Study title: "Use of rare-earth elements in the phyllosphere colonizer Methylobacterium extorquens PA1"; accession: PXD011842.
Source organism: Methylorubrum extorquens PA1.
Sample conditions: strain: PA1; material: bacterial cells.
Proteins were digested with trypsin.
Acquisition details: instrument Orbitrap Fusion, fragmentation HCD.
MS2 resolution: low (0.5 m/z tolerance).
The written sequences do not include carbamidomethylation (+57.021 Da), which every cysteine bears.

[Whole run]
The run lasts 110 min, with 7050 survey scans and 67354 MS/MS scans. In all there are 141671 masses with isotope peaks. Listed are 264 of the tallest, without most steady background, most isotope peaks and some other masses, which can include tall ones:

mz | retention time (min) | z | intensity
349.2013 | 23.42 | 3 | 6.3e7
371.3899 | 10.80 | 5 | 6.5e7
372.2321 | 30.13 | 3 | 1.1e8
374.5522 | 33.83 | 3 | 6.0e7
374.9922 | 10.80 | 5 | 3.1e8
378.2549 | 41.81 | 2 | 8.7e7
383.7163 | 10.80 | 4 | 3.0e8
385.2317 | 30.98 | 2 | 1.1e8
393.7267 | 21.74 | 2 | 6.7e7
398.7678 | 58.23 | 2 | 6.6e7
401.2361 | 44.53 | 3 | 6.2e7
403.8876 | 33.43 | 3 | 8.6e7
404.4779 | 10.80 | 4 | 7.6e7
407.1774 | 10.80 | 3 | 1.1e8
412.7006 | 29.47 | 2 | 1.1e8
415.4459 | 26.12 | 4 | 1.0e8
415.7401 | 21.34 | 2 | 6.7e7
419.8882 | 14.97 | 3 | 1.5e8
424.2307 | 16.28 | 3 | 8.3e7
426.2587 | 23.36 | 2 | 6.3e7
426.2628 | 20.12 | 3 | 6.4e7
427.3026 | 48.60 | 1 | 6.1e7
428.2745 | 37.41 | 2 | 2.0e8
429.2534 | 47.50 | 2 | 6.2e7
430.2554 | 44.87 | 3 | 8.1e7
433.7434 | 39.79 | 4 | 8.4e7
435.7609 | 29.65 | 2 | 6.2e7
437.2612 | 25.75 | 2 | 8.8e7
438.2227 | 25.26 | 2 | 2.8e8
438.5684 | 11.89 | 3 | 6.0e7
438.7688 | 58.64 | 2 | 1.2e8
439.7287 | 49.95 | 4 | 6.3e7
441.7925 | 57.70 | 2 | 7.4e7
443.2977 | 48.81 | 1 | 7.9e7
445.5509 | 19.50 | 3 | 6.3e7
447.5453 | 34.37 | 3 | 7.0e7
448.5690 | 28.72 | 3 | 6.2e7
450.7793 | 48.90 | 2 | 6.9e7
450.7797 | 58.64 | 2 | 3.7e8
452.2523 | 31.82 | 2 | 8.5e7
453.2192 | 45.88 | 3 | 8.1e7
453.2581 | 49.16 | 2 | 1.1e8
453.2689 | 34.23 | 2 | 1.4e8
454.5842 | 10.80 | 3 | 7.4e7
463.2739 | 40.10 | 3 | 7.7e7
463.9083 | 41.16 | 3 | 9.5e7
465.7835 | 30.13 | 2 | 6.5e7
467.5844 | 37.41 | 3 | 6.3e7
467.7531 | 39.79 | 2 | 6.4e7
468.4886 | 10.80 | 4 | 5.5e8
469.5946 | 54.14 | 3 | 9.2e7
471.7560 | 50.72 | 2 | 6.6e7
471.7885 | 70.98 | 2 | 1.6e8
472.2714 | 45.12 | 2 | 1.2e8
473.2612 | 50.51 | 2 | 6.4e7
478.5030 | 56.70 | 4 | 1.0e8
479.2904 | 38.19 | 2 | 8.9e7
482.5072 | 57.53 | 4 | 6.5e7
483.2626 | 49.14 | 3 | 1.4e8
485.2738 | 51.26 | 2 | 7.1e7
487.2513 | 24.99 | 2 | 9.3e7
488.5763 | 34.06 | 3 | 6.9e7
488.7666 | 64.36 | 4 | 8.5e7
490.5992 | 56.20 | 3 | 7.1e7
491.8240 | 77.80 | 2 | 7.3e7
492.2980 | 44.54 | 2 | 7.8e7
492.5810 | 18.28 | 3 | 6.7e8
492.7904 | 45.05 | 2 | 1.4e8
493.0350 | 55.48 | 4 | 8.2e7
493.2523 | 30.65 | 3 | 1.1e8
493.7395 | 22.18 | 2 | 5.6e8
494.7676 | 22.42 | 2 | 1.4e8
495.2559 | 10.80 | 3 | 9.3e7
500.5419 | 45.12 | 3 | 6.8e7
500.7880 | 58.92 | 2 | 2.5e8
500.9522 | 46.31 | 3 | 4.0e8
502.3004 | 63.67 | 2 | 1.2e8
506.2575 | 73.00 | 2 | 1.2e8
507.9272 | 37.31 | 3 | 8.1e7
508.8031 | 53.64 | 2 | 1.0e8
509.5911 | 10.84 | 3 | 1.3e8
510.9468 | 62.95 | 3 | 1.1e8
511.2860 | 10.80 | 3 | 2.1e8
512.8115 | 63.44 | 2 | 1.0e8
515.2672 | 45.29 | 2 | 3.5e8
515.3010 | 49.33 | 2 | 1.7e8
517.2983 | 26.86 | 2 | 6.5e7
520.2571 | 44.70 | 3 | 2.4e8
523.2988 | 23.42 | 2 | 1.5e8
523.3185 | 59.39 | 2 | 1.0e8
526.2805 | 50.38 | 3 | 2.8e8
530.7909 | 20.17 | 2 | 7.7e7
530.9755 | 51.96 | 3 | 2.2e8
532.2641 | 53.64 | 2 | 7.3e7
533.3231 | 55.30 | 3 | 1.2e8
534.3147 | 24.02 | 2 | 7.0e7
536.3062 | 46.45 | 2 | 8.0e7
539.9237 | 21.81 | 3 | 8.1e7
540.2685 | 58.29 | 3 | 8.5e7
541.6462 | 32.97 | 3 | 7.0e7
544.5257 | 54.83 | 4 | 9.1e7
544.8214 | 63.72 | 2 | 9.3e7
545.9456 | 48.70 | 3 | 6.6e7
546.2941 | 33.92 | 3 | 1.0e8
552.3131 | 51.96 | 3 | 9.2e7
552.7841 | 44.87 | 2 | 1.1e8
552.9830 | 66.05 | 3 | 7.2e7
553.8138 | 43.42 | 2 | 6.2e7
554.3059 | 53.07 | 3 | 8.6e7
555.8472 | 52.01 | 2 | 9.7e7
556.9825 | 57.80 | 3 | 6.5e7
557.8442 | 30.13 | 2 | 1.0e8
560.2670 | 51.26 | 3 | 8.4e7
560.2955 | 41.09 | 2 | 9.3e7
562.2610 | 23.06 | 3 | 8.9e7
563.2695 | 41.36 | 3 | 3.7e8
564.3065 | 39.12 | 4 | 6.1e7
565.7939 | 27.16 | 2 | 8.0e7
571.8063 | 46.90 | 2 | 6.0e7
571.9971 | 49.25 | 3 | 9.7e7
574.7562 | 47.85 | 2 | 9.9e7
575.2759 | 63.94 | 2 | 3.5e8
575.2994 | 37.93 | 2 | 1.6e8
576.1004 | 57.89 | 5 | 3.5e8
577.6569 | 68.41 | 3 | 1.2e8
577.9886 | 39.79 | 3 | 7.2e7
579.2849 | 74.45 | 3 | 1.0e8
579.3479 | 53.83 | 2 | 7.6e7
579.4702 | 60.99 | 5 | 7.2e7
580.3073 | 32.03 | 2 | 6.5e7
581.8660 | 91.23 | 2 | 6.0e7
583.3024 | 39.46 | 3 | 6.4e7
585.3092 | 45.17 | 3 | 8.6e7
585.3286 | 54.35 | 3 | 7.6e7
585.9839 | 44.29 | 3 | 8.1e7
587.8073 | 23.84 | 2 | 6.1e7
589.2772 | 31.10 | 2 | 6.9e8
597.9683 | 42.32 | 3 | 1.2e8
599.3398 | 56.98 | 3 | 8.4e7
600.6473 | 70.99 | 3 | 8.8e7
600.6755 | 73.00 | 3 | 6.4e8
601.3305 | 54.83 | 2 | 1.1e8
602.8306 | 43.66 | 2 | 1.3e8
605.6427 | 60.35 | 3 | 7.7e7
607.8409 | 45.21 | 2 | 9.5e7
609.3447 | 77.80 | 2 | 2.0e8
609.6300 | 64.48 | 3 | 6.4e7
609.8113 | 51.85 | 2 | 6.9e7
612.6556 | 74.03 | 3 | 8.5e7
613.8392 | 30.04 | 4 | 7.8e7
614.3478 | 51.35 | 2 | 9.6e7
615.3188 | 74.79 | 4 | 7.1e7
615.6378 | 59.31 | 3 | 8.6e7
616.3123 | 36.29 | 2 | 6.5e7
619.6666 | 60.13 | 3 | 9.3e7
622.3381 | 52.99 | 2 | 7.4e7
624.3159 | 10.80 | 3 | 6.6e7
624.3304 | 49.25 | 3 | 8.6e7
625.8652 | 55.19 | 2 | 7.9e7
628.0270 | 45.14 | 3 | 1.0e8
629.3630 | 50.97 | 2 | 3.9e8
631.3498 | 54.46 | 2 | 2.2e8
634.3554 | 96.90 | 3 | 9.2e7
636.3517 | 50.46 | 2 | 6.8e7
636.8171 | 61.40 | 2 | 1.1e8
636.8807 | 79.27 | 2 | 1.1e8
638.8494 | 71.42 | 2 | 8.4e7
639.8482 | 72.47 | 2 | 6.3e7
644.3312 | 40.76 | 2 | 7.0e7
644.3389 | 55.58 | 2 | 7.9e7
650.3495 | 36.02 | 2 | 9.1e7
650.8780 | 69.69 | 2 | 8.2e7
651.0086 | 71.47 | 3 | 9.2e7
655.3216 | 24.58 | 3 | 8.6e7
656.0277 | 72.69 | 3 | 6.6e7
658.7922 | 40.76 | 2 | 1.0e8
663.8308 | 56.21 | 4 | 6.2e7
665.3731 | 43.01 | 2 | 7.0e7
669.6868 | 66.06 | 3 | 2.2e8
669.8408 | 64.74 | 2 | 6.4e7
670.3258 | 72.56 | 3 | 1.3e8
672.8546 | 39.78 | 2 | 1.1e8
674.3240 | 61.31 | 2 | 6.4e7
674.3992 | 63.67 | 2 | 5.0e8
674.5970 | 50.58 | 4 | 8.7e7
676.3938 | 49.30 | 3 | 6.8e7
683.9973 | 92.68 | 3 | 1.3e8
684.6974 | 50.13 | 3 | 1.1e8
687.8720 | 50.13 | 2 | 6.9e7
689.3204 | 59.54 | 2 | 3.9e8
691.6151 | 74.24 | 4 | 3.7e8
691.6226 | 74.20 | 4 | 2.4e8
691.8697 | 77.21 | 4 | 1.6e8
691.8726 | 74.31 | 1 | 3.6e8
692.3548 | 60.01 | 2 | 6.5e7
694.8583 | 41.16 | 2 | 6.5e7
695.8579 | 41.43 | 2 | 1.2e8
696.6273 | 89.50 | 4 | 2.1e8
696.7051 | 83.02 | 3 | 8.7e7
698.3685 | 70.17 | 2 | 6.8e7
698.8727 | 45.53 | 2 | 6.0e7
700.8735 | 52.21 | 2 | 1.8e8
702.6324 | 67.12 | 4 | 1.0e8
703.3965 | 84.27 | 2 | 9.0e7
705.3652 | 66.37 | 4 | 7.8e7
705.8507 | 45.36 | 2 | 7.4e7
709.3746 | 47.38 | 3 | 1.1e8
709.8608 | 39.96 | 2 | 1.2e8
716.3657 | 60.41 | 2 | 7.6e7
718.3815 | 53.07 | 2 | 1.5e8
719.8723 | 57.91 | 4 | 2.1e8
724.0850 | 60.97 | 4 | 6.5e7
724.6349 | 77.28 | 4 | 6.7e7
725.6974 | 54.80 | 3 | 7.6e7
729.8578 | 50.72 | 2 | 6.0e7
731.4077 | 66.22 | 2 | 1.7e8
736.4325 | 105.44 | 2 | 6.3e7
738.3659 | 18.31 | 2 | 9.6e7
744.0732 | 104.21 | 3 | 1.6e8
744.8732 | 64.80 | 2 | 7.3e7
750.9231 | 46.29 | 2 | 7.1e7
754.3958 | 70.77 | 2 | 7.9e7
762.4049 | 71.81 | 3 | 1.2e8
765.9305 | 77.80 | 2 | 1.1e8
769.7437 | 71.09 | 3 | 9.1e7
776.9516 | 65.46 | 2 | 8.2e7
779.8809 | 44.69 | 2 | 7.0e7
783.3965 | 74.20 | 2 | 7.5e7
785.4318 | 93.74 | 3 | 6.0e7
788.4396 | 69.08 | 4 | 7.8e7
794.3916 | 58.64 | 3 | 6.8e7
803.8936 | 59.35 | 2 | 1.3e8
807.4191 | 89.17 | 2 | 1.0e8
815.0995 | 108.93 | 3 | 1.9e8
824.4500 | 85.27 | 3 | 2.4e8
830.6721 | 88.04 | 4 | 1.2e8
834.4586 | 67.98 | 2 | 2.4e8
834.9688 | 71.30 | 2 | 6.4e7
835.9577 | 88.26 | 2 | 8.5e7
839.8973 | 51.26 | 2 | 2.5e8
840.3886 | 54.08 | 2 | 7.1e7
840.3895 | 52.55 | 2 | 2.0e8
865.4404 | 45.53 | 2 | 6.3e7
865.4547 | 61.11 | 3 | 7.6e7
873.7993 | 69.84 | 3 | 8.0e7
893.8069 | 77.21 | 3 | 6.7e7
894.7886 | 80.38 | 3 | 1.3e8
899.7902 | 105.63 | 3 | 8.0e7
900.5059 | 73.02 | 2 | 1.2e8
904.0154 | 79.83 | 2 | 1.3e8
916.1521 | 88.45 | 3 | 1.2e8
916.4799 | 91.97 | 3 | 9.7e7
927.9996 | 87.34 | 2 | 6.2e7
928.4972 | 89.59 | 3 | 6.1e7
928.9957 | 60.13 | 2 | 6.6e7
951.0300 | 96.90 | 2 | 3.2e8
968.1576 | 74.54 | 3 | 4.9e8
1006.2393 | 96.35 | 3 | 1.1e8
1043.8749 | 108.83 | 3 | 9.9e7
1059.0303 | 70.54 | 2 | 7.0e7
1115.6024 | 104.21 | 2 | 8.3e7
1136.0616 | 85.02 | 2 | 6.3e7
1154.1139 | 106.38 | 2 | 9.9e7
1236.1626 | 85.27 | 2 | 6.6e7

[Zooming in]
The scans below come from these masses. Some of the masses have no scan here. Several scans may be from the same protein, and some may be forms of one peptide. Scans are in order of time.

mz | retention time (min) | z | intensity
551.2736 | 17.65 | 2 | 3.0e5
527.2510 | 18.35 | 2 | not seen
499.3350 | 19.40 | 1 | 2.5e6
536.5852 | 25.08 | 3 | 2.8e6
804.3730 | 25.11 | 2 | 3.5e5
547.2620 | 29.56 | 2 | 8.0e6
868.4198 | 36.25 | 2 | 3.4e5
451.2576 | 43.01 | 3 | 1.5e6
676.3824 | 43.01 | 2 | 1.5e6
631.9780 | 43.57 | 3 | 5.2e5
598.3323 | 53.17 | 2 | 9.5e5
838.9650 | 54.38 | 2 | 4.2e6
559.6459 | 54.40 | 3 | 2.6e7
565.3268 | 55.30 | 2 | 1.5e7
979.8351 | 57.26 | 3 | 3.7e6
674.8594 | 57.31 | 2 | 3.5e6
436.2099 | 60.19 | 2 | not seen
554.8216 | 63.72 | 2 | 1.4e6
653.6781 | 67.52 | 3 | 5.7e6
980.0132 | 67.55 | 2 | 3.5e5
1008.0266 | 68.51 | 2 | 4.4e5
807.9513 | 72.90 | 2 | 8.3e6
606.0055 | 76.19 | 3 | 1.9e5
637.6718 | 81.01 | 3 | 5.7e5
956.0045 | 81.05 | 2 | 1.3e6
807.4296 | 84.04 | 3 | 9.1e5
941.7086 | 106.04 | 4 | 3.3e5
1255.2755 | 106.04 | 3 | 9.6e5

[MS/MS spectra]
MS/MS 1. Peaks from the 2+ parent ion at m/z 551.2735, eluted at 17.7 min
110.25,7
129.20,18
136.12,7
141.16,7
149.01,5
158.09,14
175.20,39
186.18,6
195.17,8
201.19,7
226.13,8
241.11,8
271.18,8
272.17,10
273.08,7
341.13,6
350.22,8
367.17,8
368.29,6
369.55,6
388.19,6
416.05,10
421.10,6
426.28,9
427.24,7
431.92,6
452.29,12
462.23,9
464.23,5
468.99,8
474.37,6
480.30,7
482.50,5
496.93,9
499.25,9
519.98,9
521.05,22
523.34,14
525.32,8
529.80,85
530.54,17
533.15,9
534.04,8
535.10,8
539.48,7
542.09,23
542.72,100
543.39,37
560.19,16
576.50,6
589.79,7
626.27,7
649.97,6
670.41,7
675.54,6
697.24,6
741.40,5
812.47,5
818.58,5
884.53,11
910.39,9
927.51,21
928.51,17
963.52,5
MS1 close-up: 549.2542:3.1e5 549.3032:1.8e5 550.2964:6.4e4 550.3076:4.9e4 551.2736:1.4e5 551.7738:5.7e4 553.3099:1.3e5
Peptide call: [+43.0058]-NLRDQAADR
Estimated confidence: likely, 65%
Alternatives: none of these - unlikely, 35%
Source protein: DUF883 family protein (KEC54_08950, A0AAX3WJ93, Methylorubrum extorquens), if the peptide is right
Interpreted peaks: 542.72 prec-H2O++; 175.20 y1+; 927.51 b8+; 560.19 y5+; 158.09 b1+; 910.39 b8-NH3+; 525.32 b4-NH3+; 271.18 b2+; 670.41 b5+; 675.54 y6+; 741.40 b6+; 812.47 b7+

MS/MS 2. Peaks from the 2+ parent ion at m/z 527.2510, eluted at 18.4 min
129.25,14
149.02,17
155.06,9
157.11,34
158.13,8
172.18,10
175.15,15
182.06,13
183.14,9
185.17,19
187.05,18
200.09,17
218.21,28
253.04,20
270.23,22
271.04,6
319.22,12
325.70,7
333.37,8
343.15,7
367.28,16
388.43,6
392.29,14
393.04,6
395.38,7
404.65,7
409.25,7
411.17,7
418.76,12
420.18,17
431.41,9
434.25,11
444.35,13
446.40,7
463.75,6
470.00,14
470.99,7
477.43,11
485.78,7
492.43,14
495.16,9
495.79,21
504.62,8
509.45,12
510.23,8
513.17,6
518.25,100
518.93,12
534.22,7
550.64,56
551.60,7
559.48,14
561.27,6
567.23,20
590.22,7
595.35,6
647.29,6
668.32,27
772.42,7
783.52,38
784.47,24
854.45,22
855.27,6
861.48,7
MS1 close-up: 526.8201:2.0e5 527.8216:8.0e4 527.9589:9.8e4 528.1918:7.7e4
Peptide call: QAGETFTSGR
Estimated confidence: confident, 99%
Source protein: Uncharacterized protein (BK022_06610, A0A1S1P6P4, Methylorubrum extorquens)
Interpreted peaks: 518.25 prec-H2O++; 157.11 y1-H2O+; 668.32 y6+; 854.45 y8+; 567.23 y5+; 420.18 y4+; 200.09 b2+; 175.15 y1+; 182.06 b2-H2O+; 319.22 y3+; 172.18 a2+; 861.48 b9-H2O+; 325.70 y6-H2O++; 855.27 y8+ isotope

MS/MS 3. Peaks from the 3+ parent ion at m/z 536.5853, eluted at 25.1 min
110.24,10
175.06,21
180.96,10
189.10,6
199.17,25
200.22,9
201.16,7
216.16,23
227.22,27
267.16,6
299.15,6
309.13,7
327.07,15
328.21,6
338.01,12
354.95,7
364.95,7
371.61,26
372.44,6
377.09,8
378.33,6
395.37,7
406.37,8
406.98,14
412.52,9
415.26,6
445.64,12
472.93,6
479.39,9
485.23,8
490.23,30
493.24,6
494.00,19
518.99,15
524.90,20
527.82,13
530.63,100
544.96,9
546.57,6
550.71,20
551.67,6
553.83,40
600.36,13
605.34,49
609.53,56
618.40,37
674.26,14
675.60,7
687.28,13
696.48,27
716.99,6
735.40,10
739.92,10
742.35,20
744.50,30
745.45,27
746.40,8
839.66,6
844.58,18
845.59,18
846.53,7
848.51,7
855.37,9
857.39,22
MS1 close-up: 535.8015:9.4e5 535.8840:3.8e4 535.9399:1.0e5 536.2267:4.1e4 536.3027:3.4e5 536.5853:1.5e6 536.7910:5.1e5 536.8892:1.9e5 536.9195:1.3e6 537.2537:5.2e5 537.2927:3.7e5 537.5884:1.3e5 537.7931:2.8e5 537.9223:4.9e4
Peptide call: ESGVEHNLHDISDR
Estimated confidence: confident, 99%
Source protein: DUF883 family protein (KEC54_08950, A0AAX3WJ93, Methylorubrum extorquens)
Interpreted peaks: 530.63 prec-H2O+++; 609.53 y10-H2O++; 605.34 y5+; 553.83 y9++; 618.40 y10++; 490.23 y4+; 696.48 y12++; 175.06 y1+; 550.71 b10-H2O++; 742.35 y6+; 739.92 y13++; 110.24 Imm-H; 855.37 y7+; 377.09 y3+

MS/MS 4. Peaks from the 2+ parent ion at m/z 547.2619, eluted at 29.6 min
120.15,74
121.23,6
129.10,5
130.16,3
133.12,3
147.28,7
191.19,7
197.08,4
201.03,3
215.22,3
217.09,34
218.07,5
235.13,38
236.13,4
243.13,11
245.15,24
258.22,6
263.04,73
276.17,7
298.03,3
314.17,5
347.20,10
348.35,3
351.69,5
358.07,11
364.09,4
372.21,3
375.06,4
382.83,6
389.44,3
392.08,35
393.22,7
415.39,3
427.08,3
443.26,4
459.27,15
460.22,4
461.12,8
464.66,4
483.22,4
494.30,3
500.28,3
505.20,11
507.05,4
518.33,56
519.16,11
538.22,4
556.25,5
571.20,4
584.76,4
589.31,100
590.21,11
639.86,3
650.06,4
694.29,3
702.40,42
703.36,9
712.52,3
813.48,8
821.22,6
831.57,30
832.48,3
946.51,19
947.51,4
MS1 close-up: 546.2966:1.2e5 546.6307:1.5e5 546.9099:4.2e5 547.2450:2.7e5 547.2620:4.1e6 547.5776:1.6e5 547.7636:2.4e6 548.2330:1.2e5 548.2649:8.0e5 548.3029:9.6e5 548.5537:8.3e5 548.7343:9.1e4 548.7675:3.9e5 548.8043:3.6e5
Peptide call: FDELAGNAEK
Estimated confidence: confident, 99%
Source protein: OsmC family peroxiredoxin (BK022_12740, A0A1S1P070, Methylorubrum extorquens)
Interpreted peaks: 589.31 y6+; 263.04 b2+; 518.33 y5+; 702.40 y7+; 235.13 a2+; 392.08 b3+; 831.57 y8+; 245.15 b2-H2O+; 946.51 y9+; 590.21 y6+ isotope; 519.16 y5+ isotope; 505.20 b4+; 347.20 y3+; 703.36 y7+ isotope; 813.48 y8-H2O+; 461.12 y4+; 276.17 y2+; 147.28 y1+; 393.22 b3+ isotope; 258.22 y2-H2O+; 129.10 y1-H2O+; 571.20 y6-H2O+; 364.09 a3+; 443.26 y4-H2O+; 832.48 y8+ isotope; 500.28 y5-H2O+

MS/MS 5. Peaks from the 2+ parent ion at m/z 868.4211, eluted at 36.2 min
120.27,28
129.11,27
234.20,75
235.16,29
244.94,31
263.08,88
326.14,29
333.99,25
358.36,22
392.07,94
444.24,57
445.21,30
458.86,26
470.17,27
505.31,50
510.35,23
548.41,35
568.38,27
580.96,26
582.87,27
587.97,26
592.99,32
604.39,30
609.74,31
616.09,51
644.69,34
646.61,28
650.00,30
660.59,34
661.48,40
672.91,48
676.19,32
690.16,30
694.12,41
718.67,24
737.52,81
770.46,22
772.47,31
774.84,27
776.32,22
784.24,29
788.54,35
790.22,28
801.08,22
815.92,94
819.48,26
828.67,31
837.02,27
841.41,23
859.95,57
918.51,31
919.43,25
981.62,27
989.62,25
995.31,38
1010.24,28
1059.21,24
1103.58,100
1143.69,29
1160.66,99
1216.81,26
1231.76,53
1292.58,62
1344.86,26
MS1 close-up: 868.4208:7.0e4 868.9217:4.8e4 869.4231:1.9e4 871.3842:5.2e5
Against scan 4, the neutral mass is about 642.32 Da heavier. The peaks in common include scan 4's b2+, b3+ and b4+. Moved by the same mass: scan 4's y2+ to 918.51 (y8+ here), y3+ to 989.62 (y9+ here), y4+ to 1103.58 (y10+ here), y5+ to 1160.66 (y11+ here), y6+ to 1231.76 (y12+ here).
Peptide call: FDELAGNAEKGCPISK
Estimated confidence: confident, 99%
Source protein: OsmC family peroxiredoxin (BK022_12740, A0A1S1P070, Methylorubrum extorquens)
Interpreted peaks: 1103.58 y10+; 1160.66 y11+; 392.07 b3+; 263.08 b2+; 737.52 y14++; 234.20 y2+; 1292.58 b12+; 444.24 y4+; 1231.76 y12+; 505.31 b4+; 672.91 y13++; 661.48 y6+; 918.51 y8+; 604.39 y5+; 129.11 y1-H2O+; 1344.86 y13+; 580.96 y11++; 989.62 y9+

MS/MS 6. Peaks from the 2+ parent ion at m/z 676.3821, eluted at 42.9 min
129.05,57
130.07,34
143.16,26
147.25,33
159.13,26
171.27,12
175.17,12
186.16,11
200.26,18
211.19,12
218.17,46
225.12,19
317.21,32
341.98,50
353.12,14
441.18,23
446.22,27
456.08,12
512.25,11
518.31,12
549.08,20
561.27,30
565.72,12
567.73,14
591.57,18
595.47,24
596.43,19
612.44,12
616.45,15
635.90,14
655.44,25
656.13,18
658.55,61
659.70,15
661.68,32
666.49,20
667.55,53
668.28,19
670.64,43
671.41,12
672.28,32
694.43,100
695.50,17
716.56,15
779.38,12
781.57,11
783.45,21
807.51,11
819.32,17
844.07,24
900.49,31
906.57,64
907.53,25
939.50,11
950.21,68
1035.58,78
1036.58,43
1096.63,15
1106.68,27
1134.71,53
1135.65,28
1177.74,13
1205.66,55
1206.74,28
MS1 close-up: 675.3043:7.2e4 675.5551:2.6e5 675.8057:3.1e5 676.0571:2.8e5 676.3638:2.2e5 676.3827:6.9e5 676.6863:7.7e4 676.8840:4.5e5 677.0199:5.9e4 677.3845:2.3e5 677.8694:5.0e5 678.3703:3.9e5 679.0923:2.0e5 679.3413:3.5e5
Peptide call: RVPELVPDEVAK
Estimated confidence: confident, 99%
Source protein: NAD(P)H dehydrogenase (quinone) (Mext_4280, A9VY95, Methylorubrum extorquens)
Interpreted peaks: 694.43 b6+; 1035.58 b9+; 906.57 b8+; 658.55 y6+; 129.05 a1+ or y1-H2O+; 1205.66 b11+; 667.55 prec-H2O++; 1134.71 b10+; 218.17 y2+; 1036.58 b9+ isotope; 147.25 y1+; 317.21 y3+; 561.27 y5+; 1135.65 b10+ isotope; 1206.74 b11+ isotope; 1106.68 a10+; 446.22 y4+; 907.53 b8+ isotope; 595.47 b5+; 549.08 y10++; 666.49 a6+; 695.50 b6+ isotope; 659.70 y6+ isotope; 1096.63 y10+; 353.12 b3+; 518.31 b9++

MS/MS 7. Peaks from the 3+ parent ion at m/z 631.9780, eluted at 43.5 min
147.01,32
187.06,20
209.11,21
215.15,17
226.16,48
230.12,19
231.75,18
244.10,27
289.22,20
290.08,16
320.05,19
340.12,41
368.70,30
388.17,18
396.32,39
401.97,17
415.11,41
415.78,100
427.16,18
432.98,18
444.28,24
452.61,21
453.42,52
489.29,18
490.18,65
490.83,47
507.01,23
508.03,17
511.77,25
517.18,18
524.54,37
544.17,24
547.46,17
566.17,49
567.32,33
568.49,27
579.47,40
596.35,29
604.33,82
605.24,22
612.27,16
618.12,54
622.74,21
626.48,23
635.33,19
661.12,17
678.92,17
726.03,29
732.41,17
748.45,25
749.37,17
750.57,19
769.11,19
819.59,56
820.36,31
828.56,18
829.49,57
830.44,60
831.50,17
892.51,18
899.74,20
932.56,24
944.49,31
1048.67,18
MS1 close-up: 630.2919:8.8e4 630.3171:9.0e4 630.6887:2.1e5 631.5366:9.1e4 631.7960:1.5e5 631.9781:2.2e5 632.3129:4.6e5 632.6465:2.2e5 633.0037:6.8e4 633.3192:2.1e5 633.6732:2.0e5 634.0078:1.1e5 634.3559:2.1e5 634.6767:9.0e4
Peptide call: HAVEELGTLDPQAGEEAK
Estimated confidence: confident, 99%
Source protein: DNA repair protein RecN (recN, A0AAX3W9F3, Methylorubrum extorquens)
Interpreted peaks: 604.33 y6+; 829.49 y8+; 566.17 b5+; 340.12 b6++; 147.01 y1+; 944.49 y9+; 368.70 b7++; 932.56 b9-H2O+; 605.24 y6+ isotope; 209.11 b2+; 732.41 y7+

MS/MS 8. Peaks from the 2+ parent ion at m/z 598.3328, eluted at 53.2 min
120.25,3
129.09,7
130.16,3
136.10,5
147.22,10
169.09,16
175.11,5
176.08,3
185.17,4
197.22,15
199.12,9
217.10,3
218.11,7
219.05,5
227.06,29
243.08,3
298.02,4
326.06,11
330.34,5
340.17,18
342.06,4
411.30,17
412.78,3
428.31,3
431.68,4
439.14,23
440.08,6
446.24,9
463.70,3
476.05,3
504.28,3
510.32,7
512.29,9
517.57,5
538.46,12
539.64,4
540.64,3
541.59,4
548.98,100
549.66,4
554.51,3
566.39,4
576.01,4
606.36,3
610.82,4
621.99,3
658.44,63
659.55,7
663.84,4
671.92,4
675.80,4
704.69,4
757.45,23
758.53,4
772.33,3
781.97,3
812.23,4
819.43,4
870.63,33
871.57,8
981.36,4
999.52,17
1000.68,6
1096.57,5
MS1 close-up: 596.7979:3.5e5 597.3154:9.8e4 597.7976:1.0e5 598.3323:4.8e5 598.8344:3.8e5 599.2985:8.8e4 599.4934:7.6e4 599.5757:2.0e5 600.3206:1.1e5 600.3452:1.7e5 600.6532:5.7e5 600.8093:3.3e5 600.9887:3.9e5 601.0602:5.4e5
Against scan 6, the neutral mass is about 156.10 Da lighter. Recurring here: scan 6's y1+, y2+, y4+, y6+, y10+ and y10++. Shifted by that mass: scan 6's b3+ to 197.22 (b2+ here), b5+ to 439.14 (b4+ here), b6+ to 538.46 (b5+ here).
Peptide call: VPELVPDEVAK
Estimated confidence: confident, 99%
Source protein: NAD(P)H dehydrogenase (quinone) (Mext_4280, A9VY95, Methylorubrum extorquens)
Interpreted peaks: 548.98 y10++; 658.44 y6+; 870.63 y8+; 439.14 b4+; 757.45 y7+; 999.52 y9+; 411.30 a4+; 169.09 a2+; 197.22 b2+; 538.46 b5+; 326.06 b3+; 147.22 y1+; 446.24 y4+; 871.57 y8+ isotope; 659.55 y6+ isotope; 510.32 a5+; 129.09 y1-H2O+; 218.11 y2+; 1000.68 y9+ isotope; 440.08 b4+ isotope; 1096.57 y10+; 539.64 b5+ isotope; 758.53 y7+ isotope; 428.31 y4-H2O+

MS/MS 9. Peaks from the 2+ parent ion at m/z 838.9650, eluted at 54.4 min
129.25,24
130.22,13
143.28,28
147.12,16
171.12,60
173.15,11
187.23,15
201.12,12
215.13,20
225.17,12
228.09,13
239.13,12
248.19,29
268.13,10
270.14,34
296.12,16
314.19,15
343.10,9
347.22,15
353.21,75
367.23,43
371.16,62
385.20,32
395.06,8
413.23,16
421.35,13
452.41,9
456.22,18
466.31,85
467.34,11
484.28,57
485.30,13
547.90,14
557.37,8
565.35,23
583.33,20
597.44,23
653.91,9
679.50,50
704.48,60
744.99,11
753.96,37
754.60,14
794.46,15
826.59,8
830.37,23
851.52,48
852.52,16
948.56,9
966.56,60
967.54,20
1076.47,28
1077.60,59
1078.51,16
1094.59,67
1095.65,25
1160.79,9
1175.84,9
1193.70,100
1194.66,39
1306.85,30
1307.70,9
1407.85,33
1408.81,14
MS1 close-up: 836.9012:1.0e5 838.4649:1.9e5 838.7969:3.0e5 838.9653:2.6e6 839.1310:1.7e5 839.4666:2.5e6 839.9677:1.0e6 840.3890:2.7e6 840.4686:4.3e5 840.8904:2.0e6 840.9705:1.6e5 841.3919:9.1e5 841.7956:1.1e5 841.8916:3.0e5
Peptide call: AVVTLVQDGDGFKVTK
Estimated confidence: confident, 99%
Source protein: OsmC family peroxiredoxin (BK022_12740, A0A1S1P070, Methylorubrum extorquens)
Interpreted peaks: 1193.70 y11+; 466.31 b5-H2O+; 353.21 b4-H2O+; 1094.59 y10+; 371.16 b4+; 171.12 b2+; 704.48 y13++; 966.56 y9+; 1077.60 y10-NH3+; 484.28 b5+; 679.50 y6+; 851.52 y8+; 1194.66 y11+ isotope; 753.96 y14++; 270.14 b3+; 1407.85 y13+; 1306.85 y12+; 248.19 y2+; 143.28 a2+; 1095.65 y10+ isotope; 565.35 b6-H2O+; 597.44 y11++; 967.54 y9+ isotope; 583.33 b6+; 147.12 y1+; 1078.51 y10-NH3+ isotope; 852.52 y8+ isotope; 347.22 y3+; 794.46 y7+; 547.90 y10++; 1408.81 y13+ isotope; 485.30 b5+ isotope; 467.34 b5-H2O+ isotope; 744.99 y14-H2O++; 948.56 y9-H2O+; 1307.70 y12+ isotope; 653.91 y12++; 826.59 b8+

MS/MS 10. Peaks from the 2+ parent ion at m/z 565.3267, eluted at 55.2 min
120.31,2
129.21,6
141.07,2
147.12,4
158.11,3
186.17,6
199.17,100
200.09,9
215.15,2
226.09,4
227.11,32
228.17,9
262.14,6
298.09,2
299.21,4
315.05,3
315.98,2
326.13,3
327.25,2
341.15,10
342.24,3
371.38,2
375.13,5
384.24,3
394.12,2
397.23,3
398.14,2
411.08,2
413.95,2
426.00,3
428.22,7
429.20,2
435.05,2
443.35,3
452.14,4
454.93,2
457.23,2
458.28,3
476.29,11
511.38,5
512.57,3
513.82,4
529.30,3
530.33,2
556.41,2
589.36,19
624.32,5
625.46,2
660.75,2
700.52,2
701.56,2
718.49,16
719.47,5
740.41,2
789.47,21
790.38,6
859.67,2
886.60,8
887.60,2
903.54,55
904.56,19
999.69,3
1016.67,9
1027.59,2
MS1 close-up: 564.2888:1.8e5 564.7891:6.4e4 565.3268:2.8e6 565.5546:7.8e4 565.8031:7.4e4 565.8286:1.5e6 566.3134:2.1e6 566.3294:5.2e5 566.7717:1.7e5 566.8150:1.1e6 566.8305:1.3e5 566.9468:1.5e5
Peptide call: LLNAEITLDK
Estimated confidence: confident, 99%
Source protein: OsmC family peroxiredoxin (BK022_12740, A0A1S1P070, Methylorubrum extorquens)
Interpreted peaks: 199.17 a2+; 903.54 y8+; 227.11 b2+; 789.47 y7+; 904.56 y8+ isotope; 589.36 y5+; 718.49 y6+; 476.29 y4+; 341.15 b3+; 1016.67 y9+; 886.60 y8-NH3+; 262.14 y2+; 790.38 y7+ isotope; 129.21 y1-H2O+; 375.13 y3+; 719.47 y6+ isotope; 147.12 y1+; 458.28 y4-H2O+; 384.24 a4+; 999.69 y9-NH3+; 887.60 y8-NH3+ isotope

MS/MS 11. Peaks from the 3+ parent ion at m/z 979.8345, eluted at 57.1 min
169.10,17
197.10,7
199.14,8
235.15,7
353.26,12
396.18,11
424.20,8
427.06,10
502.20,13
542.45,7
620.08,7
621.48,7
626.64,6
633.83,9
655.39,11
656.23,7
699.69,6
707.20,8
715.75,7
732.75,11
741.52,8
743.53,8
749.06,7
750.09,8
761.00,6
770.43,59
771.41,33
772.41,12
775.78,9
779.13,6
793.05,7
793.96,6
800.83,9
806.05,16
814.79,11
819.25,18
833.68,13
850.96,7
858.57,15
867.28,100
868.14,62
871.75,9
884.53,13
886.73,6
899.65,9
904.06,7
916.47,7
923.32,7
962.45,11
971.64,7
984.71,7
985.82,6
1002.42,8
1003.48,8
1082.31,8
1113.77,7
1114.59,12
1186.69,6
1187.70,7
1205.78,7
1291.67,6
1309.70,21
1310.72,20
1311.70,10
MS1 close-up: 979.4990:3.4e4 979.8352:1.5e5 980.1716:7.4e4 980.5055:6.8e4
Peptide call: SQGPNHQGPVTTPPTGAPVETLPENIAAR as its M+1 isotope
Estimated confidence: probable, 85%
Alternatives: none of these - unlikely, 15%
Source protein: DUF883 family protein (KEC54_08950, A0AAX3WJ93, Methylorubrum extorquens)
Interpreted peaks: 867.28 y17++; 770.43 y7+; 771.41 y7+ isotope; 1309.70 y12+; 502.20 b10++; 353.26 b4-NH3+; 655.39 y6-H2O+ or y12++; 814.79 b17++; 199.14 b2-NH3+; 741.52 b15-H2O++; 1002.42 b10+; 1113.77 y10+; 984.71 y9+; 779.13 b16++; 1291.67 y12-H2O+; 761.00 y15-H2O++; 1186.69 b12-H2O+

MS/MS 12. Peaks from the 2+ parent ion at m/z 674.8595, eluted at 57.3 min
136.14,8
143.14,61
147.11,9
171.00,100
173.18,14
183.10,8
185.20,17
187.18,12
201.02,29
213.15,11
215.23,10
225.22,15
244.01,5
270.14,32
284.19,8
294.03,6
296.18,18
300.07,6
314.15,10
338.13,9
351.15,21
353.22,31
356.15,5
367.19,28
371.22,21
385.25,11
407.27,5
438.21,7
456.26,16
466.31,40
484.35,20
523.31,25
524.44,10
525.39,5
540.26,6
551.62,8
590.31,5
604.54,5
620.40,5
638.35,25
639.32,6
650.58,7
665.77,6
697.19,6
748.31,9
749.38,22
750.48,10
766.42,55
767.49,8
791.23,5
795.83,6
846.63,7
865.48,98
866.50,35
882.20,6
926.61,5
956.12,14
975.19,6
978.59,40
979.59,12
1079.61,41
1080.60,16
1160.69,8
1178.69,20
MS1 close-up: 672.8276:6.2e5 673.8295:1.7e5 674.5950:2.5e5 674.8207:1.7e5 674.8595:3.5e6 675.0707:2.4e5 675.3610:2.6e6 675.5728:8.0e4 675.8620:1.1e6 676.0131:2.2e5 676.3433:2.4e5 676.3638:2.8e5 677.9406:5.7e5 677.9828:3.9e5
Compared with scan 9, this peptide measures about 328.21 Da lighter. The peaks in common include that scan's b2+, b3+, b4+, b5+ and y1+. Moved by the same mass: that scan's y6+ to 351.15 (y3+ here), y7+ to 466.31 (y4+ here), y8+ to 523.31 (y5+ here), y9+ to 638.35 (y6+ here), y10+ to 766.42 (y7+ here).
Peptide call: AVVTLVQDGDGFK
Estimated confidence: confident, 99%
Source protein: OsmC family peroxiredoxin (BK022_12740, A0A1S1P070, Methylorubrum extorquens)
Interpreted peaks: 171.00 b2+; 865.48 y8+; 143.14 a2+; 766.42 y7+; 1079.61 y10+; 978.59 y9+; 466.31 y4+; 866.50 y8+ isotope; 270.14 b3+; 353.22 b4-H2O+; 523.31 y5+; 638.35 y6+; 749.38 y7-NH3+; 351.15 y3+; 371.22 b4+; 1178.69 y11+; 484.35 b5+; 1080.60 y10+ isotope; 979.59 y9+ isotope; 750.48 y7-NH3+ isotope; 524.44 y5+ isotope; 748.31 y7-H2O+; 147.11 y1+; 1160.69 y11-H2O+; 767.49 y7+ isotope; 639.32 y6+ isotope; 540.26 y10++; 620.40 y6-H2O+

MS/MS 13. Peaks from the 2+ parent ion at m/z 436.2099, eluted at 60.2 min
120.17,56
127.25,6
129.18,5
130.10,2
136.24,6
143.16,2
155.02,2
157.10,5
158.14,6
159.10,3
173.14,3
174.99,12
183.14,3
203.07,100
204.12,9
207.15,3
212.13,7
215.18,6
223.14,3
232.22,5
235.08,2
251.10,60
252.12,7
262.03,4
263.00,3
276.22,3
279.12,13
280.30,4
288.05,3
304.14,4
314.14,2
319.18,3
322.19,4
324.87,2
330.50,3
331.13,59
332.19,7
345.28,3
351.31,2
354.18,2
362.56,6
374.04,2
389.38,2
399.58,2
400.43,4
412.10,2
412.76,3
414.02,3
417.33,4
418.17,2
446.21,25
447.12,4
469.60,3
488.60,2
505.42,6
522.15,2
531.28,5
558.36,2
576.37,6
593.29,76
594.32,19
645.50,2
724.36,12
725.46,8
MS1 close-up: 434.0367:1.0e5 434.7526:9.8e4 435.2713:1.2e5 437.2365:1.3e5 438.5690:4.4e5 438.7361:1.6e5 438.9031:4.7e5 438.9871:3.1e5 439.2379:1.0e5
Peptide call: FMFDVGR
Estimated confidence: confident, 99%
Source protein: Uncharacterized protein (BK022_06610, A0A1S1P6P4, Methylorubrum extorquens)
Interpreted peaks: 593.29 y5+; 251.10 a2+; 331.13 y3+; 446.21 y4+; 594.32 y5+ isotope; 279.12 b2+; 724.36 y6+; 174.99 y1+; 157.10 y1-H2O+; 232.22 y2+; 447.12 y4+ isotope; 314.14 y3-NH3+

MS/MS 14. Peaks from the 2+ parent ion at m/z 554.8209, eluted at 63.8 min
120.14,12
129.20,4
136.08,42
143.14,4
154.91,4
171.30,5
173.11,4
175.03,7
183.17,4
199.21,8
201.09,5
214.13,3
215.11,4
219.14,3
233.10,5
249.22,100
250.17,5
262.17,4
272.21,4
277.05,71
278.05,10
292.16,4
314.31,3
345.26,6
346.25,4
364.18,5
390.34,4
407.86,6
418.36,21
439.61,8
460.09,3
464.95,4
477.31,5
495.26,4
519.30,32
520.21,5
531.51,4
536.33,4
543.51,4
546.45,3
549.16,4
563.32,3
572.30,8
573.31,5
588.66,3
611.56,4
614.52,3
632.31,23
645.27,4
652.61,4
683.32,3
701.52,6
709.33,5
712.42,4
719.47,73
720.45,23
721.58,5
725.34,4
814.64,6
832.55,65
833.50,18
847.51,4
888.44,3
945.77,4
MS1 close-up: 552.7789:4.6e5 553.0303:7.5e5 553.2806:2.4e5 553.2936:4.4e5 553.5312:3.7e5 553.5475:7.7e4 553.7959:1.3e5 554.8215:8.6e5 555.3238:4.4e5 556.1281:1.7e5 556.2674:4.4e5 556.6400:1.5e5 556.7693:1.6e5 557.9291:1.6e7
Peptide call: YLISLTGVSR
Estimated confidence: confident, 99%
Source protein: LON peptidase substrate-binding domain-containing protein (BK022_18675, A0A1S1P367, Methylorubrum extorquens)
Interpreted peaks: 249.22 a2+; 719.47 y7+; 277.05 b2+; 832.55 y8+; 519.30 y5+; 720.45 y7+ isotope; 632.31 y6+; 418.36 y4+; 833.50 y8+ isotope; 572.30 b5-H2O+; 175.03 y1+; 477.31 b4+; 520.21 y5+ isotope; 390.34 b3+; 847.51 b8+; 262.17 y2+

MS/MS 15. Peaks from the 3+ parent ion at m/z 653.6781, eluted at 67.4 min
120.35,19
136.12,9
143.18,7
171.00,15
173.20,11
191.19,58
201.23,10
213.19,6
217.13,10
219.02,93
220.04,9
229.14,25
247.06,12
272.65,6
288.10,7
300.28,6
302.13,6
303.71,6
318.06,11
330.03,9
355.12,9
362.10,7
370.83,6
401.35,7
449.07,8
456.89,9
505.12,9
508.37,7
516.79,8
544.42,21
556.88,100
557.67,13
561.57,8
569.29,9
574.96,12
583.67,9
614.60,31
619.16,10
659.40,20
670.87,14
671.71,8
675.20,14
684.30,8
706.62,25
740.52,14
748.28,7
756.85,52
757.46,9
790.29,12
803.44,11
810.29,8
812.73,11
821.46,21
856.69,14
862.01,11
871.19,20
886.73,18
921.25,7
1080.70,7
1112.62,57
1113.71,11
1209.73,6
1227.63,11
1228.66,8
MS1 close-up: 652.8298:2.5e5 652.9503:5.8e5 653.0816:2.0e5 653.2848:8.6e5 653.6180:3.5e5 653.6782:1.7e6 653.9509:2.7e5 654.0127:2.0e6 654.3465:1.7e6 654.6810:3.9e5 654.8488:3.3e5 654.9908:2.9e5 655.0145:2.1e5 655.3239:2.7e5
Peptide call: AFVETALDPENLDAAVKR
Estimated confidence: confident, 99%
Source protein: DUF883 family protein (KEC54_08950, A0AAX3WJ93, Methylorubrum extorquens)
Interpreted peaks: 556.88 y10++; 219.02 b2+; 191.19 a2+; 1112.62 y10+; 756.85 y14++; 614.60 y11++; 706.62 y13++; 821.46 y15++; 544.42 y5+; 659.40 y6+; 871.19 y16++; 670.87 y12++; 862.01 y16-H2O++; 1113.71 y10+ isotope; 318.06 b3+; 1227.63 y11+; 505.12 y14+++; 1228.66 y11+ isotope; 508.37 y9++; 300.28 b3-H2O+; 1209.73 y11-H2O+; 272.65 y5++

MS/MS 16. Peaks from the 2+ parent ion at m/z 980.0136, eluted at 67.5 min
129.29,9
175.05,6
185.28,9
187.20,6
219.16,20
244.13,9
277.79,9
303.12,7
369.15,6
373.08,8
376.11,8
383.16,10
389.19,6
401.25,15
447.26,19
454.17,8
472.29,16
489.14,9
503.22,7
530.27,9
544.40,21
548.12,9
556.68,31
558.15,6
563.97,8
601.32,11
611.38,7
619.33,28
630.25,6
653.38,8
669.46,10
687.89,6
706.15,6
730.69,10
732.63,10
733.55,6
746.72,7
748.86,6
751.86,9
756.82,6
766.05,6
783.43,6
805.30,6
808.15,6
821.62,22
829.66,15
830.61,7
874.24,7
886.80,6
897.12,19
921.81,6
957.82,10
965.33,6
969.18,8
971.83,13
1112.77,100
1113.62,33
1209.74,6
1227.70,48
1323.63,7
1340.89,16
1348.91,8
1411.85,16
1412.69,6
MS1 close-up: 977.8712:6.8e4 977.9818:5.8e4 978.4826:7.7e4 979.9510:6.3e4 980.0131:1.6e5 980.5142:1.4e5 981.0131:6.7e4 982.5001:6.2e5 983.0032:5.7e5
Same neutral mass as scan 15, in a different charge state and at about the same time. Shared peaks include that scan's b2+, y5+, y10+, y10++, y11+ and y15++.
Peptide call: AFVETALDPENLDAAVKR
Estimated confidence: confident, 99%
Source protein: DUF883 family protein (KEC54_08950, A0AAX3WJ93, Methylorubrum extorquens)
Interpreted peaks: 1112.77 y10+; 1227.70 y11+; 1113.62 y10+ isotope; 556.68 y10++; 619.33 b6+; 821.62 y15++; 544.40 y5+; 219.16 b2+; 447.26 b4+; 1411.85 y13+; 1340.89 y12+; 971.83 prec-NH3++; 601.32 b6-H2O+; 732.63 b7+; 530.27 b5-H2O+; 303.12 y2+; 1209.74 y11-H2O+; 175.05 y1+; 1412.69 y13+ isotope

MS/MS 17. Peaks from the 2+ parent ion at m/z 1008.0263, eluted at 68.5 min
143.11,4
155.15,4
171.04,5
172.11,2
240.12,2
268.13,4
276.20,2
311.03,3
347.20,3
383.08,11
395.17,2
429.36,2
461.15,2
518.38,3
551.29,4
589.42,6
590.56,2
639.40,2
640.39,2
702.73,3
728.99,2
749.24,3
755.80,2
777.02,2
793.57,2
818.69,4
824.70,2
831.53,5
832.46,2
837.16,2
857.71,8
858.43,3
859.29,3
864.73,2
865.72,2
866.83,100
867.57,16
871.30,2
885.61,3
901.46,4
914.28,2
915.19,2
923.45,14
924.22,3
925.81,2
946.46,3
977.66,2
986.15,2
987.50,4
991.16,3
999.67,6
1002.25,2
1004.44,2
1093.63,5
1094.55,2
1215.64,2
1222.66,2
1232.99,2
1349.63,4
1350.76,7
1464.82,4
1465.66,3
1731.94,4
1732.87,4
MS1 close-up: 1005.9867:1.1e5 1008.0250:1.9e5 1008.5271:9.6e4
Against scan 4, the neutral mass is about 921.53 Da heavier. Shared peaks include scan 4's y2+, y3+, y4+, y5+, y6+, y8+ and y9+.
Peptide call: AVIPGIDGAKFDELAGNAEK
Estimated confidence: confident, 99%
Source protein: a variant or close relative of OsmC family peroxiredoxin (BK022_12740, A0A1S1P070, Methylorubrum extorquens)
Interpreted peaks: 866.83 y17++; 923.45 y18++; 589.42 y6+; 171.04 b2+; 1093.63 y10+; 831.53 y8+; 143.11 a2+; 1732.87 y17+ isotope; 1731.94 y17+; 1349.63 y13+; 551.29 b6+; 1464.82 y14+; 347.20 y3+; 1465.66 y14+ isotope; 946.46 y9+; 518.38 y5+; 1094.55 y10+ isotope; 276.20 y2+; 590.56 y6+ isotope; 461.15 y4+; 832.46 y8+ isotope

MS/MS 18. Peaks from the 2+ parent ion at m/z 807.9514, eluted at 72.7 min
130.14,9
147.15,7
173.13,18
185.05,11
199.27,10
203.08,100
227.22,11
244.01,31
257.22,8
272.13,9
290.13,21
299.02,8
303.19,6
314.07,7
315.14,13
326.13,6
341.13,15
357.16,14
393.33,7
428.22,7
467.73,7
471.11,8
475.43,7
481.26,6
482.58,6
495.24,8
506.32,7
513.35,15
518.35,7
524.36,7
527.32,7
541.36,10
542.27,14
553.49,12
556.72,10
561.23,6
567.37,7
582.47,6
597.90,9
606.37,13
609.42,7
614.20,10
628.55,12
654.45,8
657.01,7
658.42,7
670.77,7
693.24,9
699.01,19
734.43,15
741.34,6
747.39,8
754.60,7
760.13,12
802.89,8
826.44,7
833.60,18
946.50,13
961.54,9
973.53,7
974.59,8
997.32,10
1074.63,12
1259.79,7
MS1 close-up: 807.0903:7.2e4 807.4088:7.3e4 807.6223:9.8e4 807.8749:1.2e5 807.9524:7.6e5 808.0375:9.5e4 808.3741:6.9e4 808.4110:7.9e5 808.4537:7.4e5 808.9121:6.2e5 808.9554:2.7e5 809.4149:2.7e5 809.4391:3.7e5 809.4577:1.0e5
Relative to scan 10, this peptide measures about 485.25 Da heavier. The peaks in common include that scan's b2+ and b3+. Moved by the same mass: scan 10's y2+ to 747.39 (y7+ here), y4+ to 961.54 (y9+ here), y5+ to 1074.63 (y10+ here).
Peptide call: LLNAEITLDKTLSPS
Estimated confidence: confident, 99%
Source protein: OsmC family peroxiredoxin (BK022_12740, A0A1S1P070, Methylorubrum extorquens)
Interpreted peaks: 203.08 y2+; 290.13 y3+; 341.13 b3+; 513.35 a5+; 1074.63 y10+; 227.22 b2+; 185.05 y2-H2O+; 199.27 a2+; 541.36 b5+; 272.13 y3-H2O+; 961.54 y9+; 654.45 b6+; 747.39 y7+; 524.36 b5-NH3+; 481.26 y9++

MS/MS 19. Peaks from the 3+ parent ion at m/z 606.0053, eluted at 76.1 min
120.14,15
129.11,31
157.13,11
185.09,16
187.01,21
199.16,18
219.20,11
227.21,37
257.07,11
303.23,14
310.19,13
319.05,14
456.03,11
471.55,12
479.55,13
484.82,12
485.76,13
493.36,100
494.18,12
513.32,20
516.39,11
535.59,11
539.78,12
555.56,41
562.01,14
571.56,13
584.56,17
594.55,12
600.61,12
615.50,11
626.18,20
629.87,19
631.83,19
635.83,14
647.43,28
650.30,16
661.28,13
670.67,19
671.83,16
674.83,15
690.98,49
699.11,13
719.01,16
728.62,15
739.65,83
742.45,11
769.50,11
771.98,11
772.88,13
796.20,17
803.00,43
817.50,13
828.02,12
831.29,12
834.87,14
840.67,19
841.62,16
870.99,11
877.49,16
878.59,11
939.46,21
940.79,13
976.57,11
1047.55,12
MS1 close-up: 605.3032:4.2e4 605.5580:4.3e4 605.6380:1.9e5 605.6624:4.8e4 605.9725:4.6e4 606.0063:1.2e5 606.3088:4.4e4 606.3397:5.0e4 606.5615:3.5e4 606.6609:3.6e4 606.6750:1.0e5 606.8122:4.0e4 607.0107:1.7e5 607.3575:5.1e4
Peptide call: TRAEVLVAVTEMELVR
Estimated confidence: confident, 99%
Source protein: LON peptidase substrate-binding domain-containing protein (BK022_18675, A0A1S1P367, Methylorubrum extorquens)
Interpreted peaks: 647.43 y5+; 939.46 b9+; 840.67 b8+; 877.49 y7+; 1047.55 y9+; 878.59 y7+ isotope; 976.57 y8+; 157.13 y1-H2O+; 769.50 b7+; 516.39 y4+; 771.98 b14++

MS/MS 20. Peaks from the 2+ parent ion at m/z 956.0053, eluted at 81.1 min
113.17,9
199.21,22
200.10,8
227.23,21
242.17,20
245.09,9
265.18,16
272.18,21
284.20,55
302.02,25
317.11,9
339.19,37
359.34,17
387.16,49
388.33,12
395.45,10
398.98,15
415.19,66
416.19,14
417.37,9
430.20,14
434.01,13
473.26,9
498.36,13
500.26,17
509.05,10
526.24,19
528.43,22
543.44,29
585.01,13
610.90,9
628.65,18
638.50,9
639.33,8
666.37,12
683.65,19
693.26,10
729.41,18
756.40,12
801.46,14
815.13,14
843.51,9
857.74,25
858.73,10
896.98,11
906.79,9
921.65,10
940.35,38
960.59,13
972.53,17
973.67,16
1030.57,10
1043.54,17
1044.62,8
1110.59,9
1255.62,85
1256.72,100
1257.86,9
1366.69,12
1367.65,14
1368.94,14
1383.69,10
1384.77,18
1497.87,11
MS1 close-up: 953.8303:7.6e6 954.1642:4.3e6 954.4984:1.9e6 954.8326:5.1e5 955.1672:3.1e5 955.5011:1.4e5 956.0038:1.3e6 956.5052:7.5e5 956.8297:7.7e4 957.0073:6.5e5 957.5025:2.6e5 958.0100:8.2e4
Peptide call: IIGMIQPDADGAGSLLSPR
Estimated confidence: confident, 99%
Source protein: LON peptidase substrate-binding domain-containing protein (BK022_18675, A0A1S1P367, Methylorubrum extorquens)
Interpreted peaks: 1255.62 y13+; 415.19 b4+; 284.20 b3+; 387.16 a4+; 528.43 b5+; 199.21 a2+; 227.23 b2+; 272.18 y2+; 729.41 y7+; 972.53 y10+; 1043.54 y11+; 500.26 a5+; 359.34 y3+; 416.19 b4+ isotope; 1366.69 y14-NH3+; 1383.69 y14+; 1044.62 y11+ isotope

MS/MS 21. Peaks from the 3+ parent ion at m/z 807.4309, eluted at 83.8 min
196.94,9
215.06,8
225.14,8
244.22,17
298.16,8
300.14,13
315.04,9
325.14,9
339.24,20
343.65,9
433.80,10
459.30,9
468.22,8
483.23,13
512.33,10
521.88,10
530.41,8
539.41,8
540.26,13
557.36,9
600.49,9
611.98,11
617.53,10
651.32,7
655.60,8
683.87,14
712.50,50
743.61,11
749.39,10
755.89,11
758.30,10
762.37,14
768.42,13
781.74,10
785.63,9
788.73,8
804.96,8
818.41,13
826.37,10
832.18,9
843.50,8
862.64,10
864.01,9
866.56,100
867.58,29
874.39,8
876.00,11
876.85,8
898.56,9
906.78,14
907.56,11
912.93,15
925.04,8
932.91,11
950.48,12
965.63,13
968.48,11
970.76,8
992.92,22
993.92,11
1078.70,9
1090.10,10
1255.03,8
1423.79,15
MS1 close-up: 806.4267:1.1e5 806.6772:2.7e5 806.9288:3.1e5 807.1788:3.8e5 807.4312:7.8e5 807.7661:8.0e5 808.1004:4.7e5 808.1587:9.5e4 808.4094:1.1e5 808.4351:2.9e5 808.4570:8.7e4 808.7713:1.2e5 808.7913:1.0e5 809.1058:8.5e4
Peptide call: ELNEALDLVGGSGSLVPHLSSAVR
Estimated confidence: confident, 99%
Source protein: DNA repair protein RecN (recN, A0AAX3W9F3, Methylorubrum extorquens)
Interpreted peaks: 866.56 y8+; 712.50 y15++; 867.58 y8+ isotope; 339.24 b3-H2O+; 1423.79 y15+; 762.37 y16++; 683.87 y14++; 768.42 b7-NH3+; 965.63 y9+; 818.41 y17++; 611.98 y12++; 968.48 y20++; 932.91 y19++; 876.00 y18++; 433.80 y8++; 826.37 b17++; 1078.70 y10+; 557.36 b5+; 898.56 b8+; 215.06 a2+; 225.14 b2-H2O+; 655.60 y13++; 539.41 b5-H2O+; 468.22 b4-H2O+

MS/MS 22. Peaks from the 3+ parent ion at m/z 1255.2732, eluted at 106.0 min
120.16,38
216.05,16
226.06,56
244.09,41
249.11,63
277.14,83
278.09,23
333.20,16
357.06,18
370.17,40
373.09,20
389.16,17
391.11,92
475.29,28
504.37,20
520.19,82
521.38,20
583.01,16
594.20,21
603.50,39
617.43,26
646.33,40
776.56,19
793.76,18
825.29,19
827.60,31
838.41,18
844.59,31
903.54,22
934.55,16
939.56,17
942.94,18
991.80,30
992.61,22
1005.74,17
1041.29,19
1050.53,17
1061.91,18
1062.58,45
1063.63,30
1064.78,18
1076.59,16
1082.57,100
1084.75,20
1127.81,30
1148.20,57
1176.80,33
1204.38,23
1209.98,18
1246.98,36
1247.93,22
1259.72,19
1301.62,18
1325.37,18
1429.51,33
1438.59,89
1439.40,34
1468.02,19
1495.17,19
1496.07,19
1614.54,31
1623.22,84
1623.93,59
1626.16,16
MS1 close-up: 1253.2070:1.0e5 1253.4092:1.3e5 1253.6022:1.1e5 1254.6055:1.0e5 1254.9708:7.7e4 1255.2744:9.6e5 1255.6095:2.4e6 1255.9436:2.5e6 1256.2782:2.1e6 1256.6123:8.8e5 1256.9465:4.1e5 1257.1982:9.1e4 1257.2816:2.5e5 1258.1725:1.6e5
Peptide call: FENEPGTNPEELIAAAHASCFTMALAFQLQSAGLK
Estimated confidence: confident, 99%
Source protein: OsmC family peroxiredoxin (BK022_12740, A0A1S1P070, Methylorubrum extorquens)
Interpreted peaks: 1082.57 y31+++; 391.11 b3+; 1438.59 y27++; 1623.22 y31++; 277.14 b2+; 520.19 b4+; 249.11 a2+; 1062.58 y10+; 370.17 y4-H2O+; 603.50 y6+; 120.16 Imm-F; 1246.98 y12+; 844.59 y8+; 1063.63 y10+ isotope; 991.80 y9+ or y28-NH3+++; 475.29 y5+; 617.43 b5+; 1204.38 y23++; 1247.93 y12+ isotope; 373.09 b3-H2O+; 521.38 b4+ isotope; 1259.72 b23++; 1041.29 y19++; 1495.17 y28++; 1325.37 y25++; 1076.59 y20++

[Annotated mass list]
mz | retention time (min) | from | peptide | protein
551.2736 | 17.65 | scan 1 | [+43.0058]-NLRDQAADR (uncertain) | DUF883 family protein (A0AAX3WJ93), if the peptide is right
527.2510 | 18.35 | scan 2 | QAGETFTSGR | Uncharacterized protein (A0A1S1P6P4)
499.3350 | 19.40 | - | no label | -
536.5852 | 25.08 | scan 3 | ESGVEHNLHDISDR | DUF883 family protein (A0AAX3WJ93)
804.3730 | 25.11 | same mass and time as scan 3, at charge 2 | ESGVEHNLHDISDR | DUF883 family protein (A0AAX3WJ93)
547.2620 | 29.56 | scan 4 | FDELAGNAEK | OsmC family peroxiredoxin (A0A1S1P070)
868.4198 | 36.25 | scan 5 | FDELAGNAEKGCPISK | OsmC family peroxiredoxin (A0A1S1P070)
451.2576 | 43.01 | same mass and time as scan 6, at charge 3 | RVPELVPDEVAK | Mext_4280
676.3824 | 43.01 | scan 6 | RVPELVPDEVAK | Mext_4280
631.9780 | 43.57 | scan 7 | HAVEELGTLDPQAGEEAK | recN
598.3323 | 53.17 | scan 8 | VPELVPDEVAK | Mext_4280
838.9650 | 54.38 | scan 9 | AVVTLVQDGDGFKVTK | OsmC family peroxiredoxin (A0A1S1P070)
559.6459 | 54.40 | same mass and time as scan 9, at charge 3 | AVVTLVQDGDGFKVTK | OsmC family peroxiredoxin (A0A1S1P070)
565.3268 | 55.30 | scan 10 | LLNAEITLDK | OsmC family peroxiredoxin (A0A1S1P070)
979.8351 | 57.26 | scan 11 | SQGPNHQGPVTTPPTGAPVETLPENIAAR as its M+1 isotope | DUF883 family protein (A0AAX3WJ93)
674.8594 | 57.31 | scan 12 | AVVTLVQDGDGFK | OsmC family peroxiredoxin (A0A1S1P070)
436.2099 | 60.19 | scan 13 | FMFDVGR | Uncharacterized protein (A0A1S1P6P4)
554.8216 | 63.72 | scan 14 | YLISLTGVSR | LON peptidase substrate-binding domain-containing protein (A0A1S1P367)
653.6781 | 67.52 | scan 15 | AFVETALDPENLDAAVKR | DUF883 family protein (A0AAX3WJ93)
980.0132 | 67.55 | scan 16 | AFVETALDPENLDAAVKR | DUF883 family protein (A0AAX3WJ93)
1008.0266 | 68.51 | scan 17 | AVIPGIDGAKFDELAGNAEK | a variant or close relative of OsmC family peroxiredoxin (A0A1S1P070)
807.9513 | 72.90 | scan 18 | LLNAEITLDKTLSPS | OsmC family peroxiredoxin (A0A1S1P070)
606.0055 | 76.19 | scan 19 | TRAEVLVAVTEMELVR | LON peptidase substrate-binding domain-containing protein (A0A1S1P367)
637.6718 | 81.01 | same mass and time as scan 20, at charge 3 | IIGMIQPDADGAGSLLSPR | LON peptidase substrate-binding domain-containing protein (A0A1S1P367)
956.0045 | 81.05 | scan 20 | IIGMIQPDADGAGSLLSPR | LON peptidase substrate-binding domain-containing protein (A0A1S1P367)
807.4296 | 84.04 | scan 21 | ELNEALDLVGGSGSLVPHLSSAVR | recN
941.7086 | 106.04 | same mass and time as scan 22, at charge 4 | FENEPGTNPEELIAAAHASCFTMALAFQLQSAGLK | OsmC family peroxiredoxin (A0A1S1P070)
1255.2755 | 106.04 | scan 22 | FENEPGTNPEELIAAAHASCFTMALAFQLQSAGLK | OsmC family peroxiredoxin (A0A1S1P070)

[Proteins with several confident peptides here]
- Scans 2 and 13: 2 peptides of Uncharacterized protein (BK022_06610, A0A1S1P6P4, Methylorubrum extorquens). These scans cover residues 132-138 and 201-210 of its 297 residues.
- Scans 3, 11, 15 and 16: 3 peptides of DUF883 family protein (KEC54_08950, A0AAX3WJ93, Methylorubrum extorquens). These scans cover residues 2-30, 36-49 and 216-233 of its 282 residues. Scan 1 may belong here too.
- Scans 4, 5, 9, 10, 12, 17, 18 and 22: 8 peptides of OsmC family peroxiredoxin (BK022_12740, A0A1S1P070, Methylorubrum extorquens) or of its close relatives.
- Scans 6 and 8: 2 peptides of NAD(P)H dehydrogenase (quinone) (Mext_4280, A9VY95, Methylorubrum extorquens). These scans cover residues 37-48 of its 199 residues.
- Scans 7 and 21: 2 peptides of DNA repair protein RecN (recN, A0AAX3W9F3, Methylorubrum extorquens). These scans cover residues 192-209 and 226-249 of its 566 residues.
- Scans 14, 19 and 20: 3 peptides of LON peptidase substrate-binding domain-containing protein (BK022_18675, A0A1S1P367, Methylorubrum extorquens). These scans cover residues 55-73, 94-103 and 198-213 of its 222 residues.